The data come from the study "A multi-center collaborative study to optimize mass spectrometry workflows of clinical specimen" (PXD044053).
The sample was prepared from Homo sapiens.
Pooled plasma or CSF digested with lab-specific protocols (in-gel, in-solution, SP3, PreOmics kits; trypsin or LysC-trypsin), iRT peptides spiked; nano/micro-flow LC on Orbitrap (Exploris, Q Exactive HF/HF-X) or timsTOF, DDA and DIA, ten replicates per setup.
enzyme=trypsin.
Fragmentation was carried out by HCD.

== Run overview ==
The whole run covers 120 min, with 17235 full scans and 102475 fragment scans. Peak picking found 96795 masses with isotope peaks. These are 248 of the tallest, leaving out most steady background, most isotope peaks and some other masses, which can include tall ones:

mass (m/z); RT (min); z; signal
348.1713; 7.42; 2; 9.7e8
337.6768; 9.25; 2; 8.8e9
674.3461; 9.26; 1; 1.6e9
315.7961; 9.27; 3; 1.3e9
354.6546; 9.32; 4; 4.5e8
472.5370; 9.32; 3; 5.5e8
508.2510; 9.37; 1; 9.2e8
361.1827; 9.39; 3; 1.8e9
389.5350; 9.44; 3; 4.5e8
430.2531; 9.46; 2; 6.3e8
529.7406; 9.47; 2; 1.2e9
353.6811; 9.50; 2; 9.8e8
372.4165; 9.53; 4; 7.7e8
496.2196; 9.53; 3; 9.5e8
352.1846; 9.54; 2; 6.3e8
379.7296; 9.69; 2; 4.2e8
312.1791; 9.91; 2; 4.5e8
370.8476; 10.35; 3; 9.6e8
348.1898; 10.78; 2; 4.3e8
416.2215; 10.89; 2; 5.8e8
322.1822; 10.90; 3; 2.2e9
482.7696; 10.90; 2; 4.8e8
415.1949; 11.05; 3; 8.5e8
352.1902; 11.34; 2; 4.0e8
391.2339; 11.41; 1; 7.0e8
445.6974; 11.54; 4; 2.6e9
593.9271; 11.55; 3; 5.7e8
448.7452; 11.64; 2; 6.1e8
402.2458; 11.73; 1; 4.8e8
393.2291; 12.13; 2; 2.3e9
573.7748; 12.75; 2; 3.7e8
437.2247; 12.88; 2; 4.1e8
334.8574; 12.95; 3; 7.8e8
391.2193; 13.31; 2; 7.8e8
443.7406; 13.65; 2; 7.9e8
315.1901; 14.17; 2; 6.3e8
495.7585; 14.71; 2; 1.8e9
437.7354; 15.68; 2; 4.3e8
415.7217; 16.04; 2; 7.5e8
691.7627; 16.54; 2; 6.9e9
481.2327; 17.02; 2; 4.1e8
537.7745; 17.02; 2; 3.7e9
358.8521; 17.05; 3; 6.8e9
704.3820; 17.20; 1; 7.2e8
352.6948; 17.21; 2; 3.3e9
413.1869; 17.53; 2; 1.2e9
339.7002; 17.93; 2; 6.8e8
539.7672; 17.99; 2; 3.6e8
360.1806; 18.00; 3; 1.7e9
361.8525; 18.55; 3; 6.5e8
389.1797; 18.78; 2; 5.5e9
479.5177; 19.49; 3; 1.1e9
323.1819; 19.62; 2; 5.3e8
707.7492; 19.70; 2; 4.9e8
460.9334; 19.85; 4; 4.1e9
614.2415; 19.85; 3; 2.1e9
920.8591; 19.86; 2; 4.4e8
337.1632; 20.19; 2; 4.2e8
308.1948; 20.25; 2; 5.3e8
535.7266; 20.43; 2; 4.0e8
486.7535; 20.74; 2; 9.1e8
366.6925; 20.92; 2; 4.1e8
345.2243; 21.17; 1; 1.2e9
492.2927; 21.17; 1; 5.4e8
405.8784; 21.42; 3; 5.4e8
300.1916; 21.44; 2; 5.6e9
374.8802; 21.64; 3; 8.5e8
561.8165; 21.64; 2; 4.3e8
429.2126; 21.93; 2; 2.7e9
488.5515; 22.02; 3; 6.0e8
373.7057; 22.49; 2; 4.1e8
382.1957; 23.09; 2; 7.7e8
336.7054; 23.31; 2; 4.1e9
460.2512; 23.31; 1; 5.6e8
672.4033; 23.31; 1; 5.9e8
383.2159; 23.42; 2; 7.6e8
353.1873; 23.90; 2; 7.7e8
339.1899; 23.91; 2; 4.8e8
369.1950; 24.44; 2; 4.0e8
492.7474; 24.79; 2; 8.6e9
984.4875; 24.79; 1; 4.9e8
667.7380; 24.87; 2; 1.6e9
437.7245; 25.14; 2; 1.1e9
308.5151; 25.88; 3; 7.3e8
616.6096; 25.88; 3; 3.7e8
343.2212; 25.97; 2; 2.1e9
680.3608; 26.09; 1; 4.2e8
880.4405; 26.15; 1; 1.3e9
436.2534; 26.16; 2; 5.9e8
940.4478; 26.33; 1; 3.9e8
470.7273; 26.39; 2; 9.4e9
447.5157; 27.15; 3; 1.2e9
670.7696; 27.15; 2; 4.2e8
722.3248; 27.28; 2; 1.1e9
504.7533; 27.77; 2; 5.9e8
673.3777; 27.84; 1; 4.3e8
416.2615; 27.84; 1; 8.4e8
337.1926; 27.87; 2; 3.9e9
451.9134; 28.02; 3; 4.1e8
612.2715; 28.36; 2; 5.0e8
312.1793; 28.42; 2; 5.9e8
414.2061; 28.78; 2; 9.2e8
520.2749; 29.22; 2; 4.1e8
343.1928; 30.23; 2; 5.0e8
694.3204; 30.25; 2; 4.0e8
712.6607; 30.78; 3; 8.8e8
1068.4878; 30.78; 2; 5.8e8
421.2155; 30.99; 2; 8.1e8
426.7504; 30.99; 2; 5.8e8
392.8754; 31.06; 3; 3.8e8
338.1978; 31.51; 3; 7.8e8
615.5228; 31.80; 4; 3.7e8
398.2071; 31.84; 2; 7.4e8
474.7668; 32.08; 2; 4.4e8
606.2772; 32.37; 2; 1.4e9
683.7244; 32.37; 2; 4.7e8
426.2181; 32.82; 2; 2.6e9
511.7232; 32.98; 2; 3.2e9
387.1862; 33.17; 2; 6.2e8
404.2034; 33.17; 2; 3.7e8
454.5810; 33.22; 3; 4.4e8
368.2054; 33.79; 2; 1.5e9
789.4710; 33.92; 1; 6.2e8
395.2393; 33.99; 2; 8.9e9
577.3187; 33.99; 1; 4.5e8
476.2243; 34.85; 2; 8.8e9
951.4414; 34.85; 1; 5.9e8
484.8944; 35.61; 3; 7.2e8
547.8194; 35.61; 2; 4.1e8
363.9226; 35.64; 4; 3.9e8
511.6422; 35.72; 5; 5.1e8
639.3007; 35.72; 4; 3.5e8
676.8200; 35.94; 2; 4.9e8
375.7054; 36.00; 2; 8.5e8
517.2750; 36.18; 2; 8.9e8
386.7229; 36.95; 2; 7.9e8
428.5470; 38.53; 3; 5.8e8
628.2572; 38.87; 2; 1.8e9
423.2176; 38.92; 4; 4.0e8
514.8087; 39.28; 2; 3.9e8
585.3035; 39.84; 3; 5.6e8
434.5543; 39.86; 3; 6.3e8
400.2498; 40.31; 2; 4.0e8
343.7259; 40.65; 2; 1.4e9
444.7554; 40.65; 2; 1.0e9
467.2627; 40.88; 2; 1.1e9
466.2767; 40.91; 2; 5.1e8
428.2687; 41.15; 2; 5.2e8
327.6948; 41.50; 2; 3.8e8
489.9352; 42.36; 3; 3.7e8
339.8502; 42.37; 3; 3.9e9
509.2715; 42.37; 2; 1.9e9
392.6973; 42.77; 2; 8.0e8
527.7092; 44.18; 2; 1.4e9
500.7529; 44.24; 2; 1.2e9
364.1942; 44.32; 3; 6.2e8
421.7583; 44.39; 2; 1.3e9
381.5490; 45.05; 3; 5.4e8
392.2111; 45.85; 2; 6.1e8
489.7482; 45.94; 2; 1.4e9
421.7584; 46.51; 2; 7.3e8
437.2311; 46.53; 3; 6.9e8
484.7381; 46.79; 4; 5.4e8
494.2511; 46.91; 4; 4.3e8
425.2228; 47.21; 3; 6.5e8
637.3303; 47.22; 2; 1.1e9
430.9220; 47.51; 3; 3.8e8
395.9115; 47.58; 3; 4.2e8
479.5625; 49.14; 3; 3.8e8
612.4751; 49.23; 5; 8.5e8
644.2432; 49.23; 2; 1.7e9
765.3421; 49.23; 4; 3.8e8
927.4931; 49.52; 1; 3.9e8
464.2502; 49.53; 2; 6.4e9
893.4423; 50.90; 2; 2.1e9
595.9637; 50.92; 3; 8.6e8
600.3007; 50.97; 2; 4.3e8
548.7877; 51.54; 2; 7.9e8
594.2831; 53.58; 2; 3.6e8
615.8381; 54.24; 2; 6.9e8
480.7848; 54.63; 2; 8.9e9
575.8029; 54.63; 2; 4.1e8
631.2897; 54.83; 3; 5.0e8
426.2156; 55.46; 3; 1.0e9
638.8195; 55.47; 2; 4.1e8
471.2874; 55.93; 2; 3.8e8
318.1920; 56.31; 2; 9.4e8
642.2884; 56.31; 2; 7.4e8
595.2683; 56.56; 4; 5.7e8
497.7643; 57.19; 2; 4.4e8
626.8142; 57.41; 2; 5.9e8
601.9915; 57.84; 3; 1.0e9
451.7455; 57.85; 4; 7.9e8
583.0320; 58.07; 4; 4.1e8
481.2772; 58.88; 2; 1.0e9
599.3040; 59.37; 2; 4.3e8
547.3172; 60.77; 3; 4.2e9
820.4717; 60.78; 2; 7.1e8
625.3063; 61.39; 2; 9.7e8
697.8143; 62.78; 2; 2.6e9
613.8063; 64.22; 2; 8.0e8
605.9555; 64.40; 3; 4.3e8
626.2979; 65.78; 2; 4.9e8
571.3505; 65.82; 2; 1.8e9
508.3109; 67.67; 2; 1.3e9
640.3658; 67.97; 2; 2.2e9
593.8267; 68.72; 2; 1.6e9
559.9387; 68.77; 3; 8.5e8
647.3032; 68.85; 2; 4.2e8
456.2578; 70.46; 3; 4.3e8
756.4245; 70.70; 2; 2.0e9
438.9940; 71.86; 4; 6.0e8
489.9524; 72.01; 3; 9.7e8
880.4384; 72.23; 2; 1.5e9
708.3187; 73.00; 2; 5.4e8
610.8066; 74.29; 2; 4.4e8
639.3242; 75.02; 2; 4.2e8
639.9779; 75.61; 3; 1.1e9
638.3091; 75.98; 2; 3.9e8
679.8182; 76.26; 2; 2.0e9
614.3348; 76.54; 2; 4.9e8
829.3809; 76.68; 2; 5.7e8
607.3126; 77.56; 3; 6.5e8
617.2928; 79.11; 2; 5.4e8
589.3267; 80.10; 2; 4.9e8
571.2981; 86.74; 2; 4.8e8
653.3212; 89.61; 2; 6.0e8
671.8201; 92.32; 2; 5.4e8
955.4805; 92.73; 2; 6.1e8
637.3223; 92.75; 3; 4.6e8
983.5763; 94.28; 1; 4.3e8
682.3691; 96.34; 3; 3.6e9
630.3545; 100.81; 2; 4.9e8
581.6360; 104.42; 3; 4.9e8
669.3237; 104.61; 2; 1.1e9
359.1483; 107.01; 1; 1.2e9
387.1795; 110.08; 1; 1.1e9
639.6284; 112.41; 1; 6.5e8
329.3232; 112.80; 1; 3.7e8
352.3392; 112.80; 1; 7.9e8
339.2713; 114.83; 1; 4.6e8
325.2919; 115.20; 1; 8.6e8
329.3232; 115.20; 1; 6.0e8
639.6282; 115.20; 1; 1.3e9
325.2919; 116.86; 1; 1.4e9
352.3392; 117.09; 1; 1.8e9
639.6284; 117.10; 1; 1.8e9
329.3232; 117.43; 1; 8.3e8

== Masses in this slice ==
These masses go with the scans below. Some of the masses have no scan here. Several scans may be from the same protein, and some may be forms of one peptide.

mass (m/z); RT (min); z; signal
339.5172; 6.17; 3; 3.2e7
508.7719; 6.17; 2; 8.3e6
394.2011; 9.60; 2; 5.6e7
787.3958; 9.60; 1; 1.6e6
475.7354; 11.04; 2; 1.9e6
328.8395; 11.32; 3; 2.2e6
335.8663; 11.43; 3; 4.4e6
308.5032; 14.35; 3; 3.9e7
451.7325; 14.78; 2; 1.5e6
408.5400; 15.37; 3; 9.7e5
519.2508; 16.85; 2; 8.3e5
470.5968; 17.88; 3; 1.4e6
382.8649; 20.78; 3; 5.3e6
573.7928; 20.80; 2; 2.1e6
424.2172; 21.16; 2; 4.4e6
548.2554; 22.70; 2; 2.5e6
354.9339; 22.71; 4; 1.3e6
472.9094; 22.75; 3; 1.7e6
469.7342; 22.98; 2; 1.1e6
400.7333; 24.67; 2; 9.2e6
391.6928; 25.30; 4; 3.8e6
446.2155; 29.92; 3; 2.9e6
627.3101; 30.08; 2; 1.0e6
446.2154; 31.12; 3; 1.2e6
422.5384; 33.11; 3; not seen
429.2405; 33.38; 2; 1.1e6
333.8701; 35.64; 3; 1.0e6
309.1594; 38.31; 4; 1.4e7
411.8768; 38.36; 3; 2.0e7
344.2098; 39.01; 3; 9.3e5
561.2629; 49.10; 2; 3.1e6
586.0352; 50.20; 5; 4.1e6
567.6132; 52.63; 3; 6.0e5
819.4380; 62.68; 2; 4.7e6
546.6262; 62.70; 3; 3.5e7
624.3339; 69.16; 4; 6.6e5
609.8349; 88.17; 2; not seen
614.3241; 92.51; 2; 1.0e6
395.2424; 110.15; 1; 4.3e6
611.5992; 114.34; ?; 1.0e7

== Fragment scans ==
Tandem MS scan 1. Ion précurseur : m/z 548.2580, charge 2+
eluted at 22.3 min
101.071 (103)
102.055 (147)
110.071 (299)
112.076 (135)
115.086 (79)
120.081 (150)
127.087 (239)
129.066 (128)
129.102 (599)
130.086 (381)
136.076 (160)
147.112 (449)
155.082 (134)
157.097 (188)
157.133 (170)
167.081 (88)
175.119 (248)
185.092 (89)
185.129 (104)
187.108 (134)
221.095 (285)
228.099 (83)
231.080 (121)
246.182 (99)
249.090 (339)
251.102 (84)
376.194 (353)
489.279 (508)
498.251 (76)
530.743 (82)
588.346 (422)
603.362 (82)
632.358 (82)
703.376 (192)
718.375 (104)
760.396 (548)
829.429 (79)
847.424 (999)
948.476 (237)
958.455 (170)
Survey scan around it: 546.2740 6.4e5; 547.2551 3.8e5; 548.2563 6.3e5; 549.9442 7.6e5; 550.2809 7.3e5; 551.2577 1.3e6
Fragment assignments:
175.119  y1+ +R
376.194  y3+ +SN
489.279  y4+ +L
588.346  y5+ +V
703.376  y6+ +D
760.396  y7+ +G
847.424  y8+ +S
948.476  y9+ +T
249.090  b2+ +M(ox)T
829.429  y8-H2O+
185.092  b2-CH4SO+
231.080  b2-H2O+
221.095  a2+
Candidates, best first:
1. M(ox)TSGDVLSNR [secure]
From: Golgi-resident adenosine 3',5'-bisphosphate 3'-phosphatase (BPNT2, Q9NX62)

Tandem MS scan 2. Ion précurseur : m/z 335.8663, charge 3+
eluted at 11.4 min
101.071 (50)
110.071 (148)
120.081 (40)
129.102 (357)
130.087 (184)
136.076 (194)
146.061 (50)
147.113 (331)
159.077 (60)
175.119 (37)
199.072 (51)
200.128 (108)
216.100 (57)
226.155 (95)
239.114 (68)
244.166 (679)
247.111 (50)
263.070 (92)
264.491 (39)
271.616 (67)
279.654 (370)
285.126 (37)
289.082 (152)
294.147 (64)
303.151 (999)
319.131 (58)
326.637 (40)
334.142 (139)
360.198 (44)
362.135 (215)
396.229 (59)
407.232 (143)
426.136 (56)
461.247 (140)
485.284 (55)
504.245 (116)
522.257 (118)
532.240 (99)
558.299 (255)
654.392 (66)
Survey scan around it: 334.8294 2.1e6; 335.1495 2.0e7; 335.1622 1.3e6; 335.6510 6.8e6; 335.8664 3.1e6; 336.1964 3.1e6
Fragment assignments:
147.113  y1+ +K
654.392  y6+
396.229  y7++ +H
264.491  y7+++
129.102  y1-H2O+
130.087  y1-NH3+
110.071  imm. H
Candidates, best first:
1. LTHGVLHTK [probable]
From: 5'-3' exonuclease PLD3 (PLD3, Q8IV08)

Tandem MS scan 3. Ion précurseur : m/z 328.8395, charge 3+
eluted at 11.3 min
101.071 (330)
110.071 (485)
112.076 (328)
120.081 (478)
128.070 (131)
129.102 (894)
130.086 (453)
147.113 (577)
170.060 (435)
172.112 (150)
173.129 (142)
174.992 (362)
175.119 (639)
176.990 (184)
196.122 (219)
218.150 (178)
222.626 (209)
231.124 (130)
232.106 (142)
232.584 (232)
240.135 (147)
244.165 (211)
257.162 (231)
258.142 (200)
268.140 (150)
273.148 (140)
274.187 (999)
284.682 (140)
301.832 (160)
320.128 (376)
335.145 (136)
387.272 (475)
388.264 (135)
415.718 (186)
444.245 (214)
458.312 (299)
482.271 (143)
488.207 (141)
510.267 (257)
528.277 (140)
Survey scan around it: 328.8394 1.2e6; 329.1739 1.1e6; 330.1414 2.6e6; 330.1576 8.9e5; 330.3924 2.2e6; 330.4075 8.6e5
Fragment assignments:
175.119  y1+ +R
274.187  y2+ +V
387.272  y3+ +L
458.312  y4+ +A
257.162  y2-NH3+
335.145  b3-CH4SO+
101.071  imm. Q
110.071  imm. H
Candidates, best first:
1. M(ox)NHQALVR [probable]
From: Golgi-resident adenosine 3',5'-bisphosphate 3'-phosphatase (BPNT2, Q9NX62)

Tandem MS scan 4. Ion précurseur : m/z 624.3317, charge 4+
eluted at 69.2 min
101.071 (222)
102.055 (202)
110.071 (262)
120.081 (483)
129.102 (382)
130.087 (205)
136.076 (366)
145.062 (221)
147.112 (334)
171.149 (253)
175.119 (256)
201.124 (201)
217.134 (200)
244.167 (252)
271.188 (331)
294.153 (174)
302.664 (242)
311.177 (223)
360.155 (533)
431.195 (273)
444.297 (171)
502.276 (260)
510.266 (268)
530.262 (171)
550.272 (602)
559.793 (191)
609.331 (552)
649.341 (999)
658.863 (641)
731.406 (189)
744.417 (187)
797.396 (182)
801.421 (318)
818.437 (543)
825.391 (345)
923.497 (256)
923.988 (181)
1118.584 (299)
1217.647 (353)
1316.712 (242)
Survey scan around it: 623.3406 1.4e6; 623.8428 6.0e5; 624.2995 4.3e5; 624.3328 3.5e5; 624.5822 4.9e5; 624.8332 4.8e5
Fragment assignments:
175.119  y1+ +R
444.297  y4+ +GVI
731.406  y7+ +TGE
818.437  y8+ +S
502.276  y9++ +K(cam)
1118.584  y10+ +D
559.793  y10++
1217.647  y11+ +V
609.331  y11++
1316.712  y12+ +V
658.863  y12++
801.421  y15++ +DAV
923.497  y17++ +PF
550.272  b5+
649.341  b6+ +V
923.988  b17-H2O++
360.155  PFD internal
431.195  PFDA internal
530.262  PFDAV internal
101.071  imm. Q
102.055  imm. E
110.071  imm. H
120.081  imm. F
Candidates, best first:
1. IHGQNVPFDAVVVDK(cam)STGEGVIR [probable]
From: Calsyntenin-1 (CLSTN1, O94985)

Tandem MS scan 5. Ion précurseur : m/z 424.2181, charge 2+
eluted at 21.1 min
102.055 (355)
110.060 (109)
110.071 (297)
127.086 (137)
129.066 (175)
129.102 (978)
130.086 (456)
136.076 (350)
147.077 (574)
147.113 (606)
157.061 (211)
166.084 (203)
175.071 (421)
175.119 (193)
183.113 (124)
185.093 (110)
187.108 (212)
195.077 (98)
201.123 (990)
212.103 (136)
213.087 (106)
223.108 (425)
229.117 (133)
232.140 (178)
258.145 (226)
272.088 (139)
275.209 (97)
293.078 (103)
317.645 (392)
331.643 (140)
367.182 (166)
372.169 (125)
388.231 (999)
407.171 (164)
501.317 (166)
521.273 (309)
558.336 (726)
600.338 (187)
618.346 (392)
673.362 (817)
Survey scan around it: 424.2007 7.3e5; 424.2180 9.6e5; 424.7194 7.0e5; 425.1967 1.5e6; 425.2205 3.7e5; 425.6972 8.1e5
Fragment assignments:
175.119  y1+ +R
232.140  y2+ +G
388.231  y4+ +GV
501.317  y5+ +L
558.336  y6+ +G
673.362  y7+ +D
175.071  b2+ +SS
157.061  b2-H2O+
272.088  b3-H2O+
147.077  a2+
Candidates, best first:
1. SSDGLGVGR [secure]
From: Neurexophilin-4 (NXPH4, O95158)

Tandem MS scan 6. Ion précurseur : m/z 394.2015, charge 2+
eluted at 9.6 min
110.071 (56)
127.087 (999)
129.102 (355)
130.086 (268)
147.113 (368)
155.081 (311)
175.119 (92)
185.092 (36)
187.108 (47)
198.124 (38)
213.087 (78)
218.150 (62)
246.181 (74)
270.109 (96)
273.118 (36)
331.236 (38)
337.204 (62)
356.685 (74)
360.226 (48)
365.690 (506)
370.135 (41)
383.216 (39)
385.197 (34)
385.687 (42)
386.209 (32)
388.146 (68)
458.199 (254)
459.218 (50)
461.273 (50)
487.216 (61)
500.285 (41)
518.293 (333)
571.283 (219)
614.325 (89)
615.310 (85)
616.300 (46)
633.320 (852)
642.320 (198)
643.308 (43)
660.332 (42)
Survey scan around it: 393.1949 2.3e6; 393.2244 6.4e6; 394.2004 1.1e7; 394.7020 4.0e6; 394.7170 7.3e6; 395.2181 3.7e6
Fragment assignments:
147.113  y1+ +K
246.181  y2+ +V
360.226  y3+ +N
461.273  y4+ +T
518.293  y5+ +G
633.320  y6+ +D
365.690  y7++ +P
155.081  b2+ +GP
270.109  b3+ +D
129.102  y1-H2O+
130.086  y1-NH3+
500.285  y5-H2O+
615.310  y6-H2O+
616.300  y6-NH3+
356.685  y7-H2O++
127.087  a2+
385.197  prec-H2O++
385.687  prec-NH3++
185.092  PD-CO internal
213.087  PD internal
273.118  GTN internal
388.146  DGTN internal
Candidates, best first:
1. GPDGTNVK [secure]
From: Calsyntenin-1 (CLSTN1, O94985)

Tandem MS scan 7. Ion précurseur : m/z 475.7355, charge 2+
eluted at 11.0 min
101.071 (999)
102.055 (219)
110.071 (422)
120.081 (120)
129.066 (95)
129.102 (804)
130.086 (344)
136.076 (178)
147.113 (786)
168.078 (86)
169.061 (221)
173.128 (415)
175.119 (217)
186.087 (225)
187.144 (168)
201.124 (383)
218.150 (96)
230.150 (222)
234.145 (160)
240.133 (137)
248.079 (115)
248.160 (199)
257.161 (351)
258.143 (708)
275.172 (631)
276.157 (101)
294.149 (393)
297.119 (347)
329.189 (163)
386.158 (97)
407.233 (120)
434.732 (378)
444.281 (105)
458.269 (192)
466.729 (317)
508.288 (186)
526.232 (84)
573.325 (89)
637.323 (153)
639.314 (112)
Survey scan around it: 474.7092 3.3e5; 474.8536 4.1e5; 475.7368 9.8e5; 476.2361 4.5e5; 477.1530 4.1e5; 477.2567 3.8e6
Fragment assignments:
147.113  y1+ +K
294.149  y2+ +M(ox)
407.233  y3+ +I
508.288  y4+ +T
637.323  y5+ +E
186.087  b2+ +QG
129.102  y1-H2O+
130.086  y1-NH3+
230.150  y2-CH4SO+
444.281  y4-CH4SO+
573.325  y5-CH4SO+
168.078  b2-H2O+
169.061  b2-NH3+
297.119  b3-NH3+
526.232  b5-H2O+
639.314  b6-H2O+
101.071  a1+
466.729  prec-H2O++
102.055  imm. E
Candidates, best first:
1. QGQETIM(ox)K [secure]
From: Sialate O-acetylesterase (SIAE, Q9HAT2)

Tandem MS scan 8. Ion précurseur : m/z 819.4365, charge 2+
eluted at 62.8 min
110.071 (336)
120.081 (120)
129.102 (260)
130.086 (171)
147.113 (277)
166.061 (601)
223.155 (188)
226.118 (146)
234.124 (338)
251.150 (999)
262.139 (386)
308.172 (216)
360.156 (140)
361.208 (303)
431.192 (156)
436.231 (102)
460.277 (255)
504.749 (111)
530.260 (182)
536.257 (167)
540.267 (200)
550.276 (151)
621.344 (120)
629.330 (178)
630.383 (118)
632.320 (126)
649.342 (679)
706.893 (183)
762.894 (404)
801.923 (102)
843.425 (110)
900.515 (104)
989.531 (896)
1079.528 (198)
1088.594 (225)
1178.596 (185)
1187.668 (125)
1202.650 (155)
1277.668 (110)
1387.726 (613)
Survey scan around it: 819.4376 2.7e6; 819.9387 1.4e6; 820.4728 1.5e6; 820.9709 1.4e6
Against scan 4, the neutral mass is about 856.44 Da lighter. The peaks in common include scan 4's b5+ and b6+. Shifted by that mass: that scan's y10+ to 262.139 (y2+ here), y11+ to 361.208 (y3+ here), y12+ to 460.277 (y4+ here).
Fragment assignments:
147.113  y1+ +K
262.139  y2+ +D
361.208  y3+ +V
460.277  y4+ +V
630.383  y6+ +AV
989.531  y9+ +PFD
1088.594  y10+ +V
1202.650  y11+ +N
1387.726  y13+ +GQ
762.894  y14++ +H
251.150  b2+ +IH
308.172  b3+ +G
436.231  b4+ +Q
550.276  b5+ +N
649.342  b6+ +V
504.749  b9++ +PFD
1079.528  b10+ +A
540.267  b10++
1178.596  b11+ +V
1277.668  b12+ +V
129.102  y1-H2O+
130.086  y1-NH3+
632.320  b6-NH3+
223.155  a2+
621.344  a6+
360.156  PFD internal
431.192  PFDA internal
530.260  PFDAV internal
629.330  PFDAVV internal
110.071  imm. H
120.081  imm. F
Candidates, best first:
1. IHGQNVPFDAVVVDK [secure]
From: Calsyntenin-1 (CLSTN1, O94985)

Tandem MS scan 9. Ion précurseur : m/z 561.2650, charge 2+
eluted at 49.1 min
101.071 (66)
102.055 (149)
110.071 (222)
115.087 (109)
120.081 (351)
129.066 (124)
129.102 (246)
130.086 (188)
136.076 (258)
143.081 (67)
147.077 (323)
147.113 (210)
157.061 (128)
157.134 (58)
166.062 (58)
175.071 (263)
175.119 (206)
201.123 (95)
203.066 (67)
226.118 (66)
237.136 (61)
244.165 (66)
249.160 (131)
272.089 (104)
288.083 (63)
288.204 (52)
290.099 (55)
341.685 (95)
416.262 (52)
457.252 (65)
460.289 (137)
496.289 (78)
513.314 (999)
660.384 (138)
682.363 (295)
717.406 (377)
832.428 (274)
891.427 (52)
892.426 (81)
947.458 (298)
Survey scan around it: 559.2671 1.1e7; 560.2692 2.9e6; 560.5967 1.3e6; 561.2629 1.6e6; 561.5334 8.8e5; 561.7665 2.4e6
Fragment assignments:
175.119  y1+ +R
288.204  y2+ +I
416.262  y3+ +Q
513.314  y4+ +P
660.384  y5+ +F
717.406  y6+ +G
832.428  y7+ +D
947.458  y8+ +D
175.071  b2+ +SS
290.099  b3+ +D
496.289  y4-NH3+
157.061  b2-H2O+
272.089  b3-H2O+
147.077  a2+
203.066  SD internal
226.118  PQ internal
288.083  DDG internal
101.071  imm. Q
120.081  imm. F
Candidates, best first:
1. SSDDGFPQIR [secure]
From: Sialate O-acetylesterase (SIAE, Q9HAT2)

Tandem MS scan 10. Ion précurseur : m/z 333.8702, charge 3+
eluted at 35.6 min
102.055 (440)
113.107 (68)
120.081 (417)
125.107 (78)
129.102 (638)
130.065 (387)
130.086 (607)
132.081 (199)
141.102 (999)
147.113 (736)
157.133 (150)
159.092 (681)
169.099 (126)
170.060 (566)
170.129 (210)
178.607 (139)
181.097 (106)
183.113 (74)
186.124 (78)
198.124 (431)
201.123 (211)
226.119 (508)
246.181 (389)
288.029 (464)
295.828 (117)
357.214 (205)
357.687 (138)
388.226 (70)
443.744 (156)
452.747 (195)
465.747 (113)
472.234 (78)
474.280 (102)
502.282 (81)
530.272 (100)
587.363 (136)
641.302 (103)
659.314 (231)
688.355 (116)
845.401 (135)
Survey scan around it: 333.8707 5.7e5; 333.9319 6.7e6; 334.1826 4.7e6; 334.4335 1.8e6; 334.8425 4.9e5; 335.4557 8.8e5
Fragment assignments:
474.280  y3+ +NK(cam)R
587.363  y4+ +I
157.133  a2+
Candidates, best first:
1. ALDLINK(cam)R [outside chance]
2. DLLRQQVK [outside chance]
More than one peptide fits the precursor and some of the fragments.
From: Histidine-rich glycoprotein (HRG, P04196), if the peptide is right

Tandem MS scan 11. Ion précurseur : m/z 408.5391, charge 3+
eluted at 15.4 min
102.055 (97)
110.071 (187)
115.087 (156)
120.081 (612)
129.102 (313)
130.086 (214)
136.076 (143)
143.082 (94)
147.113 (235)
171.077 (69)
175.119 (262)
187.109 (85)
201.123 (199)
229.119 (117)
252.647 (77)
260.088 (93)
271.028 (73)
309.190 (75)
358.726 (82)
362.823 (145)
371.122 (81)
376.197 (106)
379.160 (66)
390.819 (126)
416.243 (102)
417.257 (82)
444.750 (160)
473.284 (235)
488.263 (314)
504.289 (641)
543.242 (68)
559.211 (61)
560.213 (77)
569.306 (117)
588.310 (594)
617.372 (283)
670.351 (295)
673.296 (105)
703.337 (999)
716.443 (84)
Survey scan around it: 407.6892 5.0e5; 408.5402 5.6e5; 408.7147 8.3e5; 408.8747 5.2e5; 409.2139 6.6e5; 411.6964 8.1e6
Against scan 1, the neutral mass is about 128.09 Da heavier. Moved by the same mass: that scan's y3+ to 504.289 (y4+ here), y4+ to 617.372 (y5+ here), y5+ to 716.443 (y6+ here).
Fragment assignments:
147.113  y1+ +K
417.257  y3+ +NR
504.289  y4+ +S
252.647  y4++
617.372  y5+ +L
309.190  y5++
716.443  y6+ +V
358.726  y6++
416.243  y7++ +D
444.750  y8++ +G
488.263  y9++ +S
129.102  y1-H2O+
130.086  y1-NH3+
543.242  b6-CH4SO+
260.088  SGD internal
Candidates, best first:
1. M(ox)TSGDVLSNRK [secure]
From: Golgi-resident adenosine 3',5'-bisphosphate 3'-phosphatase (BPNT2, Q9NX62)

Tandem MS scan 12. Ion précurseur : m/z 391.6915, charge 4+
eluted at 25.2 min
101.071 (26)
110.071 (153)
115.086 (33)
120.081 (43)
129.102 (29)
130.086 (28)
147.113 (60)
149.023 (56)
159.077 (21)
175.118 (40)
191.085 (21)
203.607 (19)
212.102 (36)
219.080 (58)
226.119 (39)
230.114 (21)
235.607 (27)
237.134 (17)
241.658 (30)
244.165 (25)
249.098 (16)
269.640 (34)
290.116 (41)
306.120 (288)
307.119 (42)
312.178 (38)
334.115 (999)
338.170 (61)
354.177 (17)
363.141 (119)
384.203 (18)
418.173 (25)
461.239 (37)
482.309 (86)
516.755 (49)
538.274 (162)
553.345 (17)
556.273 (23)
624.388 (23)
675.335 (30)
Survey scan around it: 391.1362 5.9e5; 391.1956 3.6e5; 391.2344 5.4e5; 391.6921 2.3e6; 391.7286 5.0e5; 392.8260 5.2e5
Fragment assignments:
175.118  y1+ +R
312.178  y2+ +H
538.274  y4+ +PE
269.640  y4++
675.335  y5+ +H
338.170  y5++
461.239  y7++ +FV
219.080  b2+ +M(ox)A
290.116  b3+ +A
418.173  b4+ +Q
516.755  y8-NH3++
226.119  b3-CH4SO+
354.177  b4-CH4SO+
191.085  a2+
384.203  FVH internal
101.071  imm. Q
110.071  imm. H
120.081  imm. F
Candidates, best first:
1. M(ox)AAQPQFVHPEHR [secure]
From: Calsyntenin-1 (CLSTN1, O94985)

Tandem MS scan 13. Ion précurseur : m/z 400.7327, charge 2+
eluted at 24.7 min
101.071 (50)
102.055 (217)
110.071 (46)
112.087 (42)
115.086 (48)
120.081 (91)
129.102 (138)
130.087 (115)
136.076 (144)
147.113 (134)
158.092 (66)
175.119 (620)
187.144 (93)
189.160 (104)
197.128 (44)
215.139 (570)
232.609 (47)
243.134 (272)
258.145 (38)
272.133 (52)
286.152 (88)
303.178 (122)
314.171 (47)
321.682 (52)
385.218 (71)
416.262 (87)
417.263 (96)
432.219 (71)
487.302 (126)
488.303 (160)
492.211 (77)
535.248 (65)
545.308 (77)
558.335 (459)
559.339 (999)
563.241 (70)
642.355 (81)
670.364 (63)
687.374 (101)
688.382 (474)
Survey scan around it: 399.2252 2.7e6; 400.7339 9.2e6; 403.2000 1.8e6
Fragment assignments:
175.119  y1+ +R
303.178  y2+ +Q
416.262  y3+ +L
487.302  y4+ +A
558.335  y5+ +A
687.374  y6+ +E
243.134  b2+ +LE
314.171  b3+ +A
158.092  y1-NH3+
286.152  y2-NH3+
215.139  a2+
101.071  imm. Q
102.055  imm. E
112.087  imm. R-NH3
Candidates, best first:
1. LEAALQR [uncertain]
2. LEAAIQR [outside chance]
The I/L forms fit the peaks equally well.
From: Keratin, type II cytoskeletal 8 (KRT8, P05787) (or a close relative)

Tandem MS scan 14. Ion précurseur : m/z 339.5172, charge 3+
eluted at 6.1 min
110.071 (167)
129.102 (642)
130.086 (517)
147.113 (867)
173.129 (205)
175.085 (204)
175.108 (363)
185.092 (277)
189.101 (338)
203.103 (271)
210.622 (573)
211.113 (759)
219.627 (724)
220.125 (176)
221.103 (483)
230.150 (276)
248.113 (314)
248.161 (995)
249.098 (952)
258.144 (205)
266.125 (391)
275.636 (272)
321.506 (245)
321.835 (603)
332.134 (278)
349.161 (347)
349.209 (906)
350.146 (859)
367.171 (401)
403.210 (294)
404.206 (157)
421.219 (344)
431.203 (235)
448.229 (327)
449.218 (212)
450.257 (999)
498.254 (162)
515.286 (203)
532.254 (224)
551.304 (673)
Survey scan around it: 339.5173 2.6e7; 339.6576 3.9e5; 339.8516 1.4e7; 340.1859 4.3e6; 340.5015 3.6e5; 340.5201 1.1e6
Fragment assignments:
147.113  y1+ +K
248.161  y2+ +T
349.209  y3+ +T
175.108  y3++
450.257  y4+ +T
551.304  y5+ +T
266.125  b2+ +QH
367.171  b3+ +T
129.102  y1-H2O+
130.086  y1-NH3+
230.150  y2-H2O+
248.113  b2-H2O+
249.098  b2-NH3+
349.161  b3-H2O+
350.146  b3-NH3+
175.085  b3-H2O++
448.229  b4-H2O+
449.218  b4-NH3+
275.636  b5-NH3++
185.092  TT-H2O internal
203.103  TT internal
110.071  imm. H
Candidates, best first:
1. QHTVTTTTK [secure]
From: Major prion protein (PRNP, P04156)

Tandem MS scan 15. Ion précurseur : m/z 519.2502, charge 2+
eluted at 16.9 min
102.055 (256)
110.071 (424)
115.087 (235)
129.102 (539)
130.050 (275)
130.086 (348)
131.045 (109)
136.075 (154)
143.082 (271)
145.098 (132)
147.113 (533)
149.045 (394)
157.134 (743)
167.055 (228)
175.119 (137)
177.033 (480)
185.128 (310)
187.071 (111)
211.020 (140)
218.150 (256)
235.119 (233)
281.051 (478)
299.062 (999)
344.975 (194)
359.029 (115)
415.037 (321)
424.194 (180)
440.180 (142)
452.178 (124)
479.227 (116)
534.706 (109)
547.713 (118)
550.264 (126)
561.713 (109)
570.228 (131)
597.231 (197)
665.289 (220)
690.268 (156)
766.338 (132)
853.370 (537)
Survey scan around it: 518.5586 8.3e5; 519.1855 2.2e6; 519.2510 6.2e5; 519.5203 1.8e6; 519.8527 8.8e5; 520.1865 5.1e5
Fragment assignments:
147.113  y1+ +K
218.150  y2+ +A
479.227  y4+ +TC(cam)
550.264  y5+ +A
665.289  y6+ +D
766.338  y7+ +T
853.370  y8+ +S
185.128  b2+ +AL
129.102  y1-H2O+
130.086  y1-NH3+
157.134  a2+
Candidates, best first:
1. ALSTDATC(cam)AK [secure]
From: Ephrin type-A receptor 4 (EPHA4, P54764)

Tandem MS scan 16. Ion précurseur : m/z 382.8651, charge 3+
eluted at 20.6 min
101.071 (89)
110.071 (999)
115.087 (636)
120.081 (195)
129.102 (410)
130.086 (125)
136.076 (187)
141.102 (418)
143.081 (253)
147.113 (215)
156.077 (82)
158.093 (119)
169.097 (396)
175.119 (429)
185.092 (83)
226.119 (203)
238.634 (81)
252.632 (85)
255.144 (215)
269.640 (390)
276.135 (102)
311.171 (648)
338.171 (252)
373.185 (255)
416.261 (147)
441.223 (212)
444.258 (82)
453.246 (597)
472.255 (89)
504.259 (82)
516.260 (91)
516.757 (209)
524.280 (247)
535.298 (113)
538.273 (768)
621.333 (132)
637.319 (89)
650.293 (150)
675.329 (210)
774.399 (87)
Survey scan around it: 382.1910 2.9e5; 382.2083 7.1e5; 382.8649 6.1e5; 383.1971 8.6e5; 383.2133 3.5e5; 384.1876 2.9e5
Compared with scan 12, the neutral mass is about 417.16 Da lighter. The peaks in common include that scan's y1+, y4+, y4++, y5+ and y5++.
Fragment assignments:
175.119  y1+ +R
441.223  y3+ +EH
538.273  y4+ +P
269.640  y4++
675.329  y5+ +H
338.171  y5++
774.399  y6+ +V
226.119  b2+ +PQ
373.185  b3+ +F
472.255  b4+ +V
158.093  y1-NH3+
516.260  y8-H2O++
516.757  y8-NH3++
444.258  a4+
276.135  QF internal
101.071  imm. Q
110.071  imm. H
120.081  imm. F
Candidates, best first:
1. PQFVHPEHR [secure]
From: Calsyntenin-1 (CLSTN1, O94985)

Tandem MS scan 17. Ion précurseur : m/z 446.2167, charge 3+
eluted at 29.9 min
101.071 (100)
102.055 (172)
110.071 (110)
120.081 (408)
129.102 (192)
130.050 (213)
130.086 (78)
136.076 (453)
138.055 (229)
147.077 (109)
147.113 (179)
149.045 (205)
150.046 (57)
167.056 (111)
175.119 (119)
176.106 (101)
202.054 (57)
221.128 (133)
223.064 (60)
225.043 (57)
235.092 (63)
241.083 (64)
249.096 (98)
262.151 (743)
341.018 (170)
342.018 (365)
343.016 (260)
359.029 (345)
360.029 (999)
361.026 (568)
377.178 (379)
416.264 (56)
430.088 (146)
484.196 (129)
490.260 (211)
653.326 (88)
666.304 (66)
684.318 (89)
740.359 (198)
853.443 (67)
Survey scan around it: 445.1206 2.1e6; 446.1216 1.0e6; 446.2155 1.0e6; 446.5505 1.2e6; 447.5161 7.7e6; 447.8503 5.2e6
Fragment assignments:
175.119  y1+ +R
262.151  y2+ +S
377.178  y3+ +N(deam)
490.260  y4+ +L
653.326  y5+ +Y
740.359  y6+ +S
853.443  y7+ +I
484.196  b4+
684.318  b6+ +IS
666.304  b6-H2O+
101.071  imm. Q
110.071  imm. H
136.076  imm. Y
Candidates, best first:
1. AM(ox)QHISYLN(deam)SR [secure]
From: Calsyntenin-1 (CLSTN1, O94985)

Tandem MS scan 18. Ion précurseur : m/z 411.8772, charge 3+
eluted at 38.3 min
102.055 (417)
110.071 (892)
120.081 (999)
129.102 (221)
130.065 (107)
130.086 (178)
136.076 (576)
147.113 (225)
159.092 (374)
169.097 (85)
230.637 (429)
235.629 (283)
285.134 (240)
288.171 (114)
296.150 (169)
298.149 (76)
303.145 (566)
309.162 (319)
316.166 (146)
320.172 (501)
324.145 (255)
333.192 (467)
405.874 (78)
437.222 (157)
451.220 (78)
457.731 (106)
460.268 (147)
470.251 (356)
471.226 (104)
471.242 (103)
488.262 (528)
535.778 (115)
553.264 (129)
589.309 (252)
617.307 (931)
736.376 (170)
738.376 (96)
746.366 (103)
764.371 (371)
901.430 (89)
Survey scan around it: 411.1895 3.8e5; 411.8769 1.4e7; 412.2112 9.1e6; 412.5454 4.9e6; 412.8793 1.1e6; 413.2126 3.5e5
Fragment assignments:
147.113  y1+ +K
333.192  y2+ +W
470.251  y3+ +H
235.629  y3++
309.162  y4++ +F
746.366  y5+ +E
457.731  y7++ +PA
535.778  y8++ +R
320.172  b2+ +YR
488.262  b4+ +PA
617.307  b5+ +E
764.371  b6+ +F
901.430  b7+ +H
451.220  b7++
129.102  y1-H2O+
130.086  y1-NH3+
316.166  y2-NH3+
303.145  b2-NH3+
460.268  a4+
589.309  a5+
736.376  a6+
405.874  prec-H2O+++
169.097  PA internal
285.134  FH internal
296.150  HW-CO internal
324.145  HW internal
102.055  imm. E
110.071  imm. H
120.081  imm. F
136.076  imm. Y
159.092  imm. W
Candidates, best first:
1. YRPAEFHWK [secure]
From: Calsyntenin-1 (CLSTN1, O94985)

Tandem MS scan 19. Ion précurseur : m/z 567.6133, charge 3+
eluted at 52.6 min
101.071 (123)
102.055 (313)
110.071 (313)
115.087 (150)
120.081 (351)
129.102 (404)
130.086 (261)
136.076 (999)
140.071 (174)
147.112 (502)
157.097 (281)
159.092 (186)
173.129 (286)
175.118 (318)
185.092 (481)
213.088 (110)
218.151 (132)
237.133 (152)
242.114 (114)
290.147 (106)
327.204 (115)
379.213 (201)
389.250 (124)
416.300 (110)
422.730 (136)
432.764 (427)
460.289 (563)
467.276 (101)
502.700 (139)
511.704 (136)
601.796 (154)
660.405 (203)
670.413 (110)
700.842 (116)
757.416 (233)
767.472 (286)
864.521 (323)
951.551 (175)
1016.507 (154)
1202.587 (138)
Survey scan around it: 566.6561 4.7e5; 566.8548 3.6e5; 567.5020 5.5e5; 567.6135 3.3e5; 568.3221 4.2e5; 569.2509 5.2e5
Fragment assignments:
147.112  y1+ +K
416.300  y3+ +IR
757.416  y6+ +PED
379.213  y6++
422.730  y7++ +S
1016.507  y9+ +GD
1202.587  y10+ +W
601.796  y10++
242.114  b3+ +GSP
129.102  y1-H2O+
130.086  y1-NH3+
102.055  imm. E
159.092  imm. W
Candidates, best first:
1. GSPSGIWGDSPEDIRK [probable]
From: Dyslexia-associated protein KIAA0319 (KIAA0319, Q5VV43)

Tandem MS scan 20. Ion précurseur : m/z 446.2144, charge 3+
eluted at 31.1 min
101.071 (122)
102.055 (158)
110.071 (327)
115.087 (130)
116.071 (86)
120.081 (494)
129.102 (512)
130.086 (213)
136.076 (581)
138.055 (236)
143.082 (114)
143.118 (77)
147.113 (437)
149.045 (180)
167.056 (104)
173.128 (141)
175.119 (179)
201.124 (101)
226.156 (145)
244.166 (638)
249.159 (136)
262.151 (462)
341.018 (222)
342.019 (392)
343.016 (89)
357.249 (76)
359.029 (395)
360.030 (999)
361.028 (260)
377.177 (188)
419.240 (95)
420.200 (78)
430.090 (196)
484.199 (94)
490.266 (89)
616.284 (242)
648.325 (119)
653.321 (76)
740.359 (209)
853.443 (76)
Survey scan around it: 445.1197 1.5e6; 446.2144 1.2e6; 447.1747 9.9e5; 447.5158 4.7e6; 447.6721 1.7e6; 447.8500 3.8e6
The same precursor as scan 17. Recurring here: scan 17's b4+, y1+, y2+, y3+, y4+, y5+, y6+ and y7+.
Fragment assignments:
175.119  y1+ +R
262.151  y2+ +S
377.177  y3+ +N(deam)
490.266  y4+ +L
653.321  y5+ +Y
740.359  y6+ +S
853.443  y7+ +I
484.199  b4+
420.200  b4-CH4SO+
101.071  imm. Q
110.071  imm. H
136.076  imm. Y
Candidates, best first:
1. AM(ox)QHISYLN(deam)SR [probable]
From: Calsyntenin-1 (CLSTN1, O94985)

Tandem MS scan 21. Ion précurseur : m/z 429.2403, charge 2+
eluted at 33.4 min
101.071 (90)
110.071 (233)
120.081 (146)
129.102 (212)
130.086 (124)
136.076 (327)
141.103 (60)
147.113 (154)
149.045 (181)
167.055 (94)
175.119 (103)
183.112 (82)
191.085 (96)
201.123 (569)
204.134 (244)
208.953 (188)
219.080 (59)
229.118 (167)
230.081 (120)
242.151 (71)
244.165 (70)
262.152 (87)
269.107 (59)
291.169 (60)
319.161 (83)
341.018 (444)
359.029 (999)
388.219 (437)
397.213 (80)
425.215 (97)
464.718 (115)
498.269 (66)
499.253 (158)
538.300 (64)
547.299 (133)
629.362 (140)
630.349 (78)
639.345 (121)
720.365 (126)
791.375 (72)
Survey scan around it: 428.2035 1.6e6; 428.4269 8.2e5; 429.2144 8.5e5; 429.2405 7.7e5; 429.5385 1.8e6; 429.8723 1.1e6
Fragment assignments:
147.113  y1+ +K
204.134  y2+ +G
291.169  y3+ +S
388.219  y4+ +P
629.362  y6+ +LQ
229.118  b2+ +DL
129.102  y1-H2O+
130.086  y1-NH3+
498.269  y5-H2O+
499.253  y5-NH3+
201.123  a2+
101.071  imm. Q
Candidates, best first:
1. DLLQPSGK [secure]
From: Dyslexia-associated protein KIAA0319 (KIAA0319, Q5VV43)

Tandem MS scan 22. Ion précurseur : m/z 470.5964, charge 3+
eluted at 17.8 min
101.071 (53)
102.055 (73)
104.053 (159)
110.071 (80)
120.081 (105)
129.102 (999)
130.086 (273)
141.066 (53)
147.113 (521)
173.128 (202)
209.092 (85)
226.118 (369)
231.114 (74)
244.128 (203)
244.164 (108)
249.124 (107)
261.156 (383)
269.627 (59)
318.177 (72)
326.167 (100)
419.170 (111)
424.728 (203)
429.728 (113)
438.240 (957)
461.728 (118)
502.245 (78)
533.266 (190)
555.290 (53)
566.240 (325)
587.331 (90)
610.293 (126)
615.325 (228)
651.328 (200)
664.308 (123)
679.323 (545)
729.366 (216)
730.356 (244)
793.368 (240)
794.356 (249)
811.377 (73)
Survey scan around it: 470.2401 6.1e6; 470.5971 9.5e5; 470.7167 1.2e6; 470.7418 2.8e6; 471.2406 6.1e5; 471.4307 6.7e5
Fragment assignments:
147.113  y1+ +K
610.293  y6+
129.102  y1-H2O+
130.086  y1-NH3+
555.290  b11-NH3++
173.128  a2+
110.071  imm. H
Candidates, best first:
1. TVTK(cam)TVIGPDGHK [outside chance]
2. TVTKTVIGPDGH(cam)K [outside chance]
The site of the modification is ambiguous.
From: Fibrinogen alpha chain (FGA, P02671), if the peptide is right

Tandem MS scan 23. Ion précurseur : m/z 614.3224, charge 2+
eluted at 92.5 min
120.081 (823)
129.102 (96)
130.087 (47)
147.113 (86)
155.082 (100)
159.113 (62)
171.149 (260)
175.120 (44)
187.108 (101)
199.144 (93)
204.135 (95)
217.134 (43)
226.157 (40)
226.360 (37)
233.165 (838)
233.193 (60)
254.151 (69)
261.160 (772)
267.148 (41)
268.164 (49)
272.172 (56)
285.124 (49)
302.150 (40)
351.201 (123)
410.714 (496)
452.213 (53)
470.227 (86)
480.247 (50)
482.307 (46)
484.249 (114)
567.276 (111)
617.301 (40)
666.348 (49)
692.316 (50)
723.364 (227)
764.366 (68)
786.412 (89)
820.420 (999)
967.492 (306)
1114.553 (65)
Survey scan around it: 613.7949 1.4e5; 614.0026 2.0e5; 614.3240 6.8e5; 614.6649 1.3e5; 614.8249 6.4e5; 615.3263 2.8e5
Fragment assignments:
147.113  y1+ +K
204.135  y2+ +G
351.201  y3+ +F
480.247  y4+ +E
567.276  y5+ +S
666.348  y6+ +V
723.364  y7+ +G
820.420  y8+ +P
410.714  y8++
967.492  y9+ +F
484.249  y9++
1114.553  y10+ +F
261.160  b2+ +IF
129.102  y1-H2O+
130.087  y1-NH3+
187.108  y2-NH3+
233.165  a2+
155.082  PG internal
254.151  PGV internal
302.150  FPG internal
470.227  PGVSE internal
120.081  imm. F
Candidates, best first:
1. IFFPGVSEFGK [secure]
From: Cholinesterase (BCHE, P06276)

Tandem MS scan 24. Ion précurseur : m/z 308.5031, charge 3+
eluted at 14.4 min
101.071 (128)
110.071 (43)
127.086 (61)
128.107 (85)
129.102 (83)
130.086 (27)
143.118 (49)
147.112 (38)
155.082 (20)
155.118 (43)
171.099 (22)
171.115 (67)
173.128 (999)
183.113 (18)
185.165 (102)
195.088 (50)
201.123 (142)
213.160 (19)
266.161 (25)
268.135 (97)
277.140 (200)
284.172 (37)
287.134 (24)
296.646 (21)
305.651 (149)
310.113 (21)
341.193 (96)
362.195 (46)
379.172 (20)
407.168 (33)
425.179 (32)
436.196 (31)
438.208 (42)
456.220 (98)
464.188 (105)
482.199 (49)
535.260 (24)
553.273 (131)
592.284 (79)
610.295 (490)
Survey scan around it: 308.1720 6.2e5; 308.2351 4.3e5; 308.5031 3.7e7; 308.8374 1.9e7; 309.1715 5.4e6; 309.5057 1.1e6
Fragment assignments:
147.112  y1+ +K
284.172  y2+ +H
341.193  y3+ +G
171.099  y3++
456.220  y4+ +D
553.273  y5+ +P
277.140  y5++
610.295  y6+ +G
305.651  y6++
362.195  y7++ +I
201.123  b2+ +TV
129.102  y1-H2O+
130.086  y1-NH3+
266.161  y2-H2O+
438.208  y4-H2O+
535.260  y5-H2O+
268.135  y5-H2O++
592.284  y6-H2O+
296.646  y6-H2O++
183.113  b2-H2O+
173.128  a2+
127.086  GP-CO internal
143.118  IG-CO internal
155.082  GP internal
171.115  IG internal
185.165  VI-CO internal
195.088  GH internal
213.160  VI internal
310.113  DGH internal
407.168  PDGH internal
110.071  imm. H
Candidates, best first:
1. TVIGPDGHK [secure]
From: Fibrinogen alpha chain (FGA, P02671)

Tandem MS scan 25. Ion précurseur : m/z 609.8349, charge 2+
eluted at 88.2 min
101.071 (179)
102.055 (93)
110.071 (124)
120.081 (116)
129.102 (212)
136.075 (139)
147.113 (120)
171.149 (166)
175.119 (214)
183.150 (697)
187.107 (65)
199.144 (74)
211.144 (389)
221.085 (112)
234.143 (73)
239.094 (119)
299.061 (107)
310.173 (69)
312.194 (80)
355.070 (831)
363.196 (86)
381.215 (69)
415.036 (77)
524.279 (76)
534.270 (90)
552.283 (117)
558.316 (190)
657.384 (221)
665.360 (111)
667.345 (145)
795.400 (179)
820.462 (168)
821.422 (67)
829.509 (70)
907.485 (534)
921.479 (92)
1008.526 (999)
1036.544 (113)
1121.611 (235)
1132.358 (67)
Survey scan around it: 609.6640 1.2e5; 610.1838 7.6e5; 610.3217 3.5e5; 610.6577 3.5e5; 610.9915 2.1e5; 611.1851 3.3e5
Fragment assignments:
175.119  y1+ +R
558.316  y4+ +FHV
657.384  y5+ +V
907.485  y7+ +SY
1008.526  y8+ +T
1121.611  y9+ +L
211.144  b2+ +PL
312.194  b3+ +T
381.215  b4-H2O+
183.150  a2+
110.071  imm. H
120.081  imm. F
136.075  imm. Y
Candidates, best first:
1. PLTSYVFHVR [secure]
From: Ephrin type-A receptor 4 (EPHA4, P54764)

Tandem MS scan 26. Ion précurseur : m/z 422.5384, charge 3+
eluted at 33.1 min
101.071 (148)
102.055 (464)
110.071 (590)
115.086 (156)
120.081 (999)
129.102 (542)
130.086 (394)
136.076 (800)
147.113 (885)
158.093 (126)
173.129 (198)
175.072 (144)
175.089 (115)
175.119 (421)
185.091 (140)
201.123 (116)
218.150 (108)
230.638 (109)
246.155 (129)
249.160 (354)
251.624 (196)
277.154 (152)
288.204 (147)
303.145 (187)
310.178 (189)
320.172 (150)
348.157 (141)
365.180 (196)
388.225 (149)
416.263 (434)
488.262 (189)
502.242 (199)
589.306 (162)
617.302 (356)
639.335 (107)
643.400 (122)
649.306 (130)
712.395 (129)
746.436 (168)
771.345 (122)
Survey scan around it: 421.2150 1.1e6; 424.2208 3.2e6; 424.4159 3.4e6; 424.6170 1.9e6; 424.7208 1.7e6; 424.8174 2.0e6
Relative to scan 18, this peptide measures about 31.98 Da heavier. The peaks in common include that scan's b2+, b4+, b5+ and y1+. Shifted by that mass, divided by the ion's charge: scan 18's y2+ to 365.180, y3+ to 502.242, y3++ to 251.624.
Fragment assignments:
147.113  y1+ +K
365.180  y2+ +W(diox)
502.242  y3+ +H
251.624  y3++
649.306  y4+ +F
320.172  b2+ +YR
488.262  b4+ +PA
617.302  b5+ +E
129.102  y1-H2O+
130.086  y1-NH3+
348.157  y2-NH3+
303.145  b2-NH3+
589.306  a5+
102.055  imm. E
110.071  imm. H
120.081  imm. F
136.076  imm. Y
Candidates, best first:
1. YRPAEFHW(diox)K [probable]
From: Calsyntenin-1 (CLSTN1, O94985)

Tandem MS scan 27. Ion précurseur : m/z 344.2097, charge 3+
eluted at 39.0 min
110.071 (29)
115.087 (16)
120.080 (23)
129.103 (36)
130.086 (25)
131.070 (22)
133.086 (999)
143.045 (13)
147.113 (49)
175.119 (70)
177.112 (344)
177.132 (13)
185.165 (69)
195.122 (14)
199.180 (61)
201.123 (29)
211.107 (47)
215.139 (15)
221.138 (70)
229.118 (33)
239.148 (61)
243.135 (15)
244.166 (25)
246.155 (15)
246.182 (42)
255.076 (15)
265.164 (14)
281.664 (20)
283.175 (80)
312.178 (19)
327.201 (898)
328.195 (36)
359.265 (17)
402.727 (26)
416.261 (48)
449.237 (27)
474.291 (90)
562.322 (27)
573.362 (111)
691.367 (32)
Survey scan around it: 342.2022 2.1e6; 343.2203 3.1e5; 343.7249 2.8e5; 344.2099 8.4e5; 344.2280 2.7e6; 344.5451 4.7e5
Fragment assignments:
175.119  y1+ +R
312.178  y2+ +H
449.237  y3+ +H
562.322  y4+ +L
281.664  y4++
691.367  y5+ +E
402.727  y6++ +L
199.180  a2+
110.071  imm. H
Candidates, best first:
1. LLLELHHR [probable]
From: Potassium voltage-gated channel subfamily E regulatory beta subunit 5 (KCNE5, Q9UJ90)

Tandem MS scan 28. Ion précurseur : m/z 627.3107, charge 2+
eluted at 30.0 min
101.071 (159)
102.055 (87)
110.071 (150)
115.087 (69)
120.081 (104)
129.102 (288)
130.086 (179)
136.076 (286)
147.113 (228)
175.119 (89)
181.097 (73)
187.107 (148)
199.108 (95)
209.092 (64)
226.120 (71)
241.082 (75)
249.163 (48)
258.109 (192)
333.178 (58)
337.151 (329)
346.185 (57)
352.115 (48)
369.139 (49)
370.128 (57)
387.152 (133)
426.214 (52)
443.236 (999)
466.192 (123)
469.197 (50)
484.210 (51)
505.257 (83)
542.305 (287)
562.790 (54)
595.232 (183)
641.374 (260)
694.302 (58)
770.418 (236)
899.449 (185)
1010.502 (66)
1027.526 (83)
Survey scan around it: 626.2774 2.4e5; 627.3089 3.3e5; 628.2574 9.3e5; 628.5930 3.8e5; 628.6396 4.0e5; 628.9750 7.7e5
Fragment assignments:
175.119  y1+ +R
346.185  y4+ +GGG
443.236  y5+ +P
542.305  y6+ +V
641.374  y7+ +V
770.418  y8+ +E
899.449  y9+ +E
1027.526  y10+ +Q
562.790  y11++ +P
484.210  b4+
426.214  y5-NH3+
1010.502  y10-NH3+
505.257  y10-H2O++
209.092  b2-H2O+
337.151  b3-H2O+
466.192  b4-H2O+
595.232  b5-H2O+
694.302  b6-H2O+
102.055  a1+
199.108  a2+
226.120  PQ internal
258.109  QE internal
369.139  QEE-H2O internal
387.152  QEE internal
101.071  imm. Q
Candidates, best first:
1. EPQEEVVPGGGR [secure]
From: Tachykinin-3 (TAC3, Q9UHF0)

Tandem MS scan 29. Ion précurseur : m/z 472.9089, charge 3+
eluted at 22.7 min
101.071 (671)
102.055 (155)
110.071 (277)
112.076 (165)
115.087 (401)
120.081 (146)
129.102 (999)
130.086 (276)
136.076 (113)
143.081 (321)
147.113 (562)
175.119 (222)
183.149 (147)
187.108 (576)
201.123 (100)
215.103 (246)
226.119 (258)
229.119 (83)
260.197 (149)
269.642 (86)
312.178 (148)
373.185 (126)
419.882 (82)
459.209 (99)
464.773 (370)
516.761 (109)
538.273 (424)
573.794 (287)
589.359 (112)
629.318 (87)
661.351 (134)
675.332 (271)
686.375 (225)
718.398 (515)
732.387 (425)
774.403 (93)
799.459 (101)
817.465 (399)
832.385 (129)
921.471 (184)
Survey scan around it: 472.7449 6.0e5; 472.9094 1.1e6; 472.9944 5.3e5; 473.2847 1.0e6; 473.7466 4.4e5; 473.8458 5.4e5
Compared with scan 16, this peptide measures about 270.13 Da heavier. Recurring here: scan 16's y1+, y4+, y4++, y5+ and y6+.
Fragment assignments:
175.119  y1+ +R
312.178  y2+ +H
538.273  y4+ +PE
269.642  y4++
675.332  y5+ +H
774.403  y6+ +V
921.471  y7+ +F
573.794  y9++ +PQ
143.081  b2+ +AA
115.087  a2+
373.185  PQF internal
101.071  imm. Q
102.055  imm. E
110.071  imm. H
120.081  imm. F
Candidates, best first:
1. AAQPQFVHPEHR [secure]
From: Calsyntenin-1 (CLSTN1, O94985)

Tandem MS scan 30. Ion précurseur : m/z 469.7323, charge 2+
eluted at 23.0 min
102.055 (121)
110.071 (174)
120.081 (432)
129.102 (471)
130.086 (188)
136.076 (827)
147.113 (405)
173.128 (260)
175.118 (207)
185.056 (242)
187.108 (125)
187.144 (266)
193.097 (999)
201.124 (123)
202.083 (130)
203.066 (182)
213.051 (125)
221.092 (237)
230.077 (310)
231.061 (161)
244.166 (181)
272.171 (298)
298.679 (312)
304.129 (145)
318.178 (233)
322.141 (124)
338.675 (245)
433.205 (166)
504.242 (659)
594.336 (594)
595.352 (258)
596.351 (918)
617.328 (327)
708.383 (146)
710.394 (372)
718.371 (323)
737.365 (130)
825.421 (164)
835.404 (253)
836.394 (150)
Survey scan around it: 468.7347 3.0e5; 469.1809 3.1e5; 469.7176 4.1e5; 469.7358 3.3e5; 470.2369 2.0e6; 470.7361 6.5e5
Fragment assignments:
147.113  y1+ +K
318.178  y3+ +NG
433.205  y4+ +D
504.242  y5+ +A
617.328  y6+ +L
718.371  y7+ +T
221.092  b2+ +GY
322.141  b3+ +T
129.102  y1-H2O+
130.086  y1-NH3+
187.108  y2-NH3+
304.129  b3-H2O+
193.097  a2+
136.076  imm. Y
Candidates, best first:
1. GYTLADNGK [secure]
From: Coagulation factor X (F10, P00742)

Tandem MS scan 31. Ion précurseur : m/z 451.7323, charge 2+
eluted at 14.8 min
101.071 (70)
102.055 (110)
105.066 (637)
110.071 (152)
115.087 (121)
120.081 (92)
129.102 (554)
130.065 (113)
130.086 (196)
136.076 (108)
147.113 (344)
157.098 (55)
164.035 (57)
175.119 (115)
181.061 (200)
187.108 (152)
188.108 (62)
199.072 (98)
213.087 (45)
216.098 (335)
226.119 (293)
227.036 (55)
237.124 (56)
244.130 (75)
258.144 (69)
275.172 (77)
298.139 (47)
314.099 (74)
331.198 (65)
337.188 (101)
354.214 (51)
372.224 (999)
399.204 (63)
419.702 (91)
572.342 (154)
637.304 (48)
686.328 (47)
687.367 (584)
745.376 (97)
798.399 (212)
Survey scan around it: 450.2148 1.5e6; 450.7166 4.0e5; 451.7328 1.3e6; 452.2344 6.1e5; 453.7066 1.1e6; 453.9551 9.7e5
Fragment assignments:
147.113  y1+ +K
275.172  y2+ +Q
372.224  y3+ +P
572.342  y5+ +SL
687.367  y6+ +D
216.098  b2+ +SQ
129.102  y1-H2O+
130.086  y1-NH3+
258.144  y2-NH3+
354.214  y3-H2O+
798.399  y7-NH3+
199.072  b2-NH3+
314.099  b3-NH3+
226.119  PQ internal
101.071  imm. Q
Candidates, best first:
1. SQDSLPQK [secure]
From: Alpha-mannosidase 2 (MAN2A1, Q16706)

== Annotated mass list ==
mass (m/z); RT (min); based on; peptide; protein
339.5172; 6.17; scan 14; QHTVTTTTK; PRNP
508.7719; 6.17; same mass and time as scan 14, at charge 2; QHTVTTTTK; PRNP
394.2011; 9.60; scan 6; GPDGTNVK; CLSTN1
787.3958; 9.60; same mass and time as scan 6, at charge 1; GPDGTNVK; CLSTN1
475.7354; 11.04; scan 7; QGQETIM(ox)K; SIAE
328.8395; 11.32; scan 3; M(ox)NHQALVR; BPNT2
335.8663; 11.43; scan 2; LTHGVLHTK; PLD3
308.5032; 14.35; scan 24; TVIGPDGHK; FGA
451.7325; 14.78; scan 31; SQDSLPQK; MAN2A1
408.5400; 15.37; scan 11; M(ox)TSGDVLSNRK; BPNT2
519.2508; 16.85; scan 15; ALSTDATC(cam)AK; EPHA4
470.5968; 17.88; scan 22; TVTK(cam)TVIGPDGHK (only a guess); FGA, if the peptide is right
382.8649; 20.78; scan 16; PQFVHPEHR; CLSTN1
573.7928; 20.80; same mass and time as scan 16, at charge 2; PQFVHPEHR; CLSTN1
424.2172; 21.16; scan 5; SSDGLGVGR; NXPH4
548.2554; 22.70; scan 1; M(ox)TSGDVLSNR; BPNT2
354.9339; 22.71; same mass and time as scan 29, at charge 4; AAQPQFVHPEHR; CLSTN1
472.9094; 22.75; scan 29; AAQPQFVHPEHR; CLSTN1
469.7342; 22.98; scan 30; GYTLADNGK; F10
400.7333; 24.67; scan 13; LEAALQR (I or L uncertain); KRT8 (or a close relative)
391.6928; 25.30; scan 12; M(ox)AAQPQFVHPEHR; CLSTN1
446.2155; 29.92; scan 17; AM(ox)QHISYLN(deam)SR; CLSTN1
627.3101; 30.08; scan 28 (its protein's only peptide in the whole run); EPQEEVVPGGGR; TAC3 (rests on one peptide)
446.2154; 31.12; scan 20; AM(ox)QHISYLN(deam)SR; CLSTN1
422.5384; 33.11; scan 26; YRPAEFHW(diox)K; CLSTN1
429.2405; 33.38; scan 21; DLLQPSGK; KIAA0319
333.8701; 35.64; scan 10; ALDLINK(cam)R (only a guess); HRG, if the peptide is right
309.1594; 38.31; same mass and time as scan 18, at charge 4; YRPAEFHWK; CLSTN1
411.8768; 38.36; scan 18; YRPAEFHWK; CLSTN1
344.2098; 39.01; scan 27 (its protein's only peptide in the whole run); LLLELHHR; KCNE5 (rests on one peptide)
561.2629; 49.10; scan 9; SSDDGFPQIR; SIAE
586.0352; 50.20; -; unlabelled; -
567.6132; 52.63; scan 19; GSPSGIWGDSPEDIRK; KIAA0319
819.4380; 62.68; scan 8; IHGQNVPFDAVVVDK; CLSTN1
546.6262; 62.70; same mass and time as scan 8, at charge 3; IHGQNVPFDAVVVDK; CLSTN1
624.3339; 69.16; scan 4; IHGQNVPFDAVVVDK(cam)STGEGVIR; CLSTN1
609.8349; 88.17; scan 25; PLTSYVFHVR; EPHA4
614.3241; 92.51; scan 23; IFFPGVSEFGK; BCHE
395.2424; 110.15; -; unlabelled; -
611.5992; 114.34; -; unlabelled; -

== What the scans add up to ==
- Scans 1, 3 and 11: 3 peptides of Golgi-resident adenosine 3',5'-bisphosphate 3'-phosphatase (BPNT2, Q9NX62). These scans cover residues 106-116 and 341-348 of its 359 residues.
- Scans 4, 6, 8, 12, 16, 17, 18, 20, 26 and 29: 8 peptides of Calsyntenin-1 (CLSTN1, O94985). These scans cover residues 89-111, 136-143, 441-449, 601-611 and 825-837 of its 981 residues.
- Scans 7 and 9: 2 peptides of Sialate O-acetylesterase (SIAE, Q9HAT2). These scans cover residues 63-70 and 331-340 of its 523 residues.
- Scans 15 and 25: 2 peptides of Ephrin type-A receptor 4 (EPHA4, P54764). These scans cover residues 283-292 and 505-514 of its 986 residues.
- Scans 19 and 21: 2 peptides of Dyslexia-associated protein KIAA0319 (KIAA0319, Q5VV43). These scans cover residues 124-139 and 166-173 of its 1072 residues.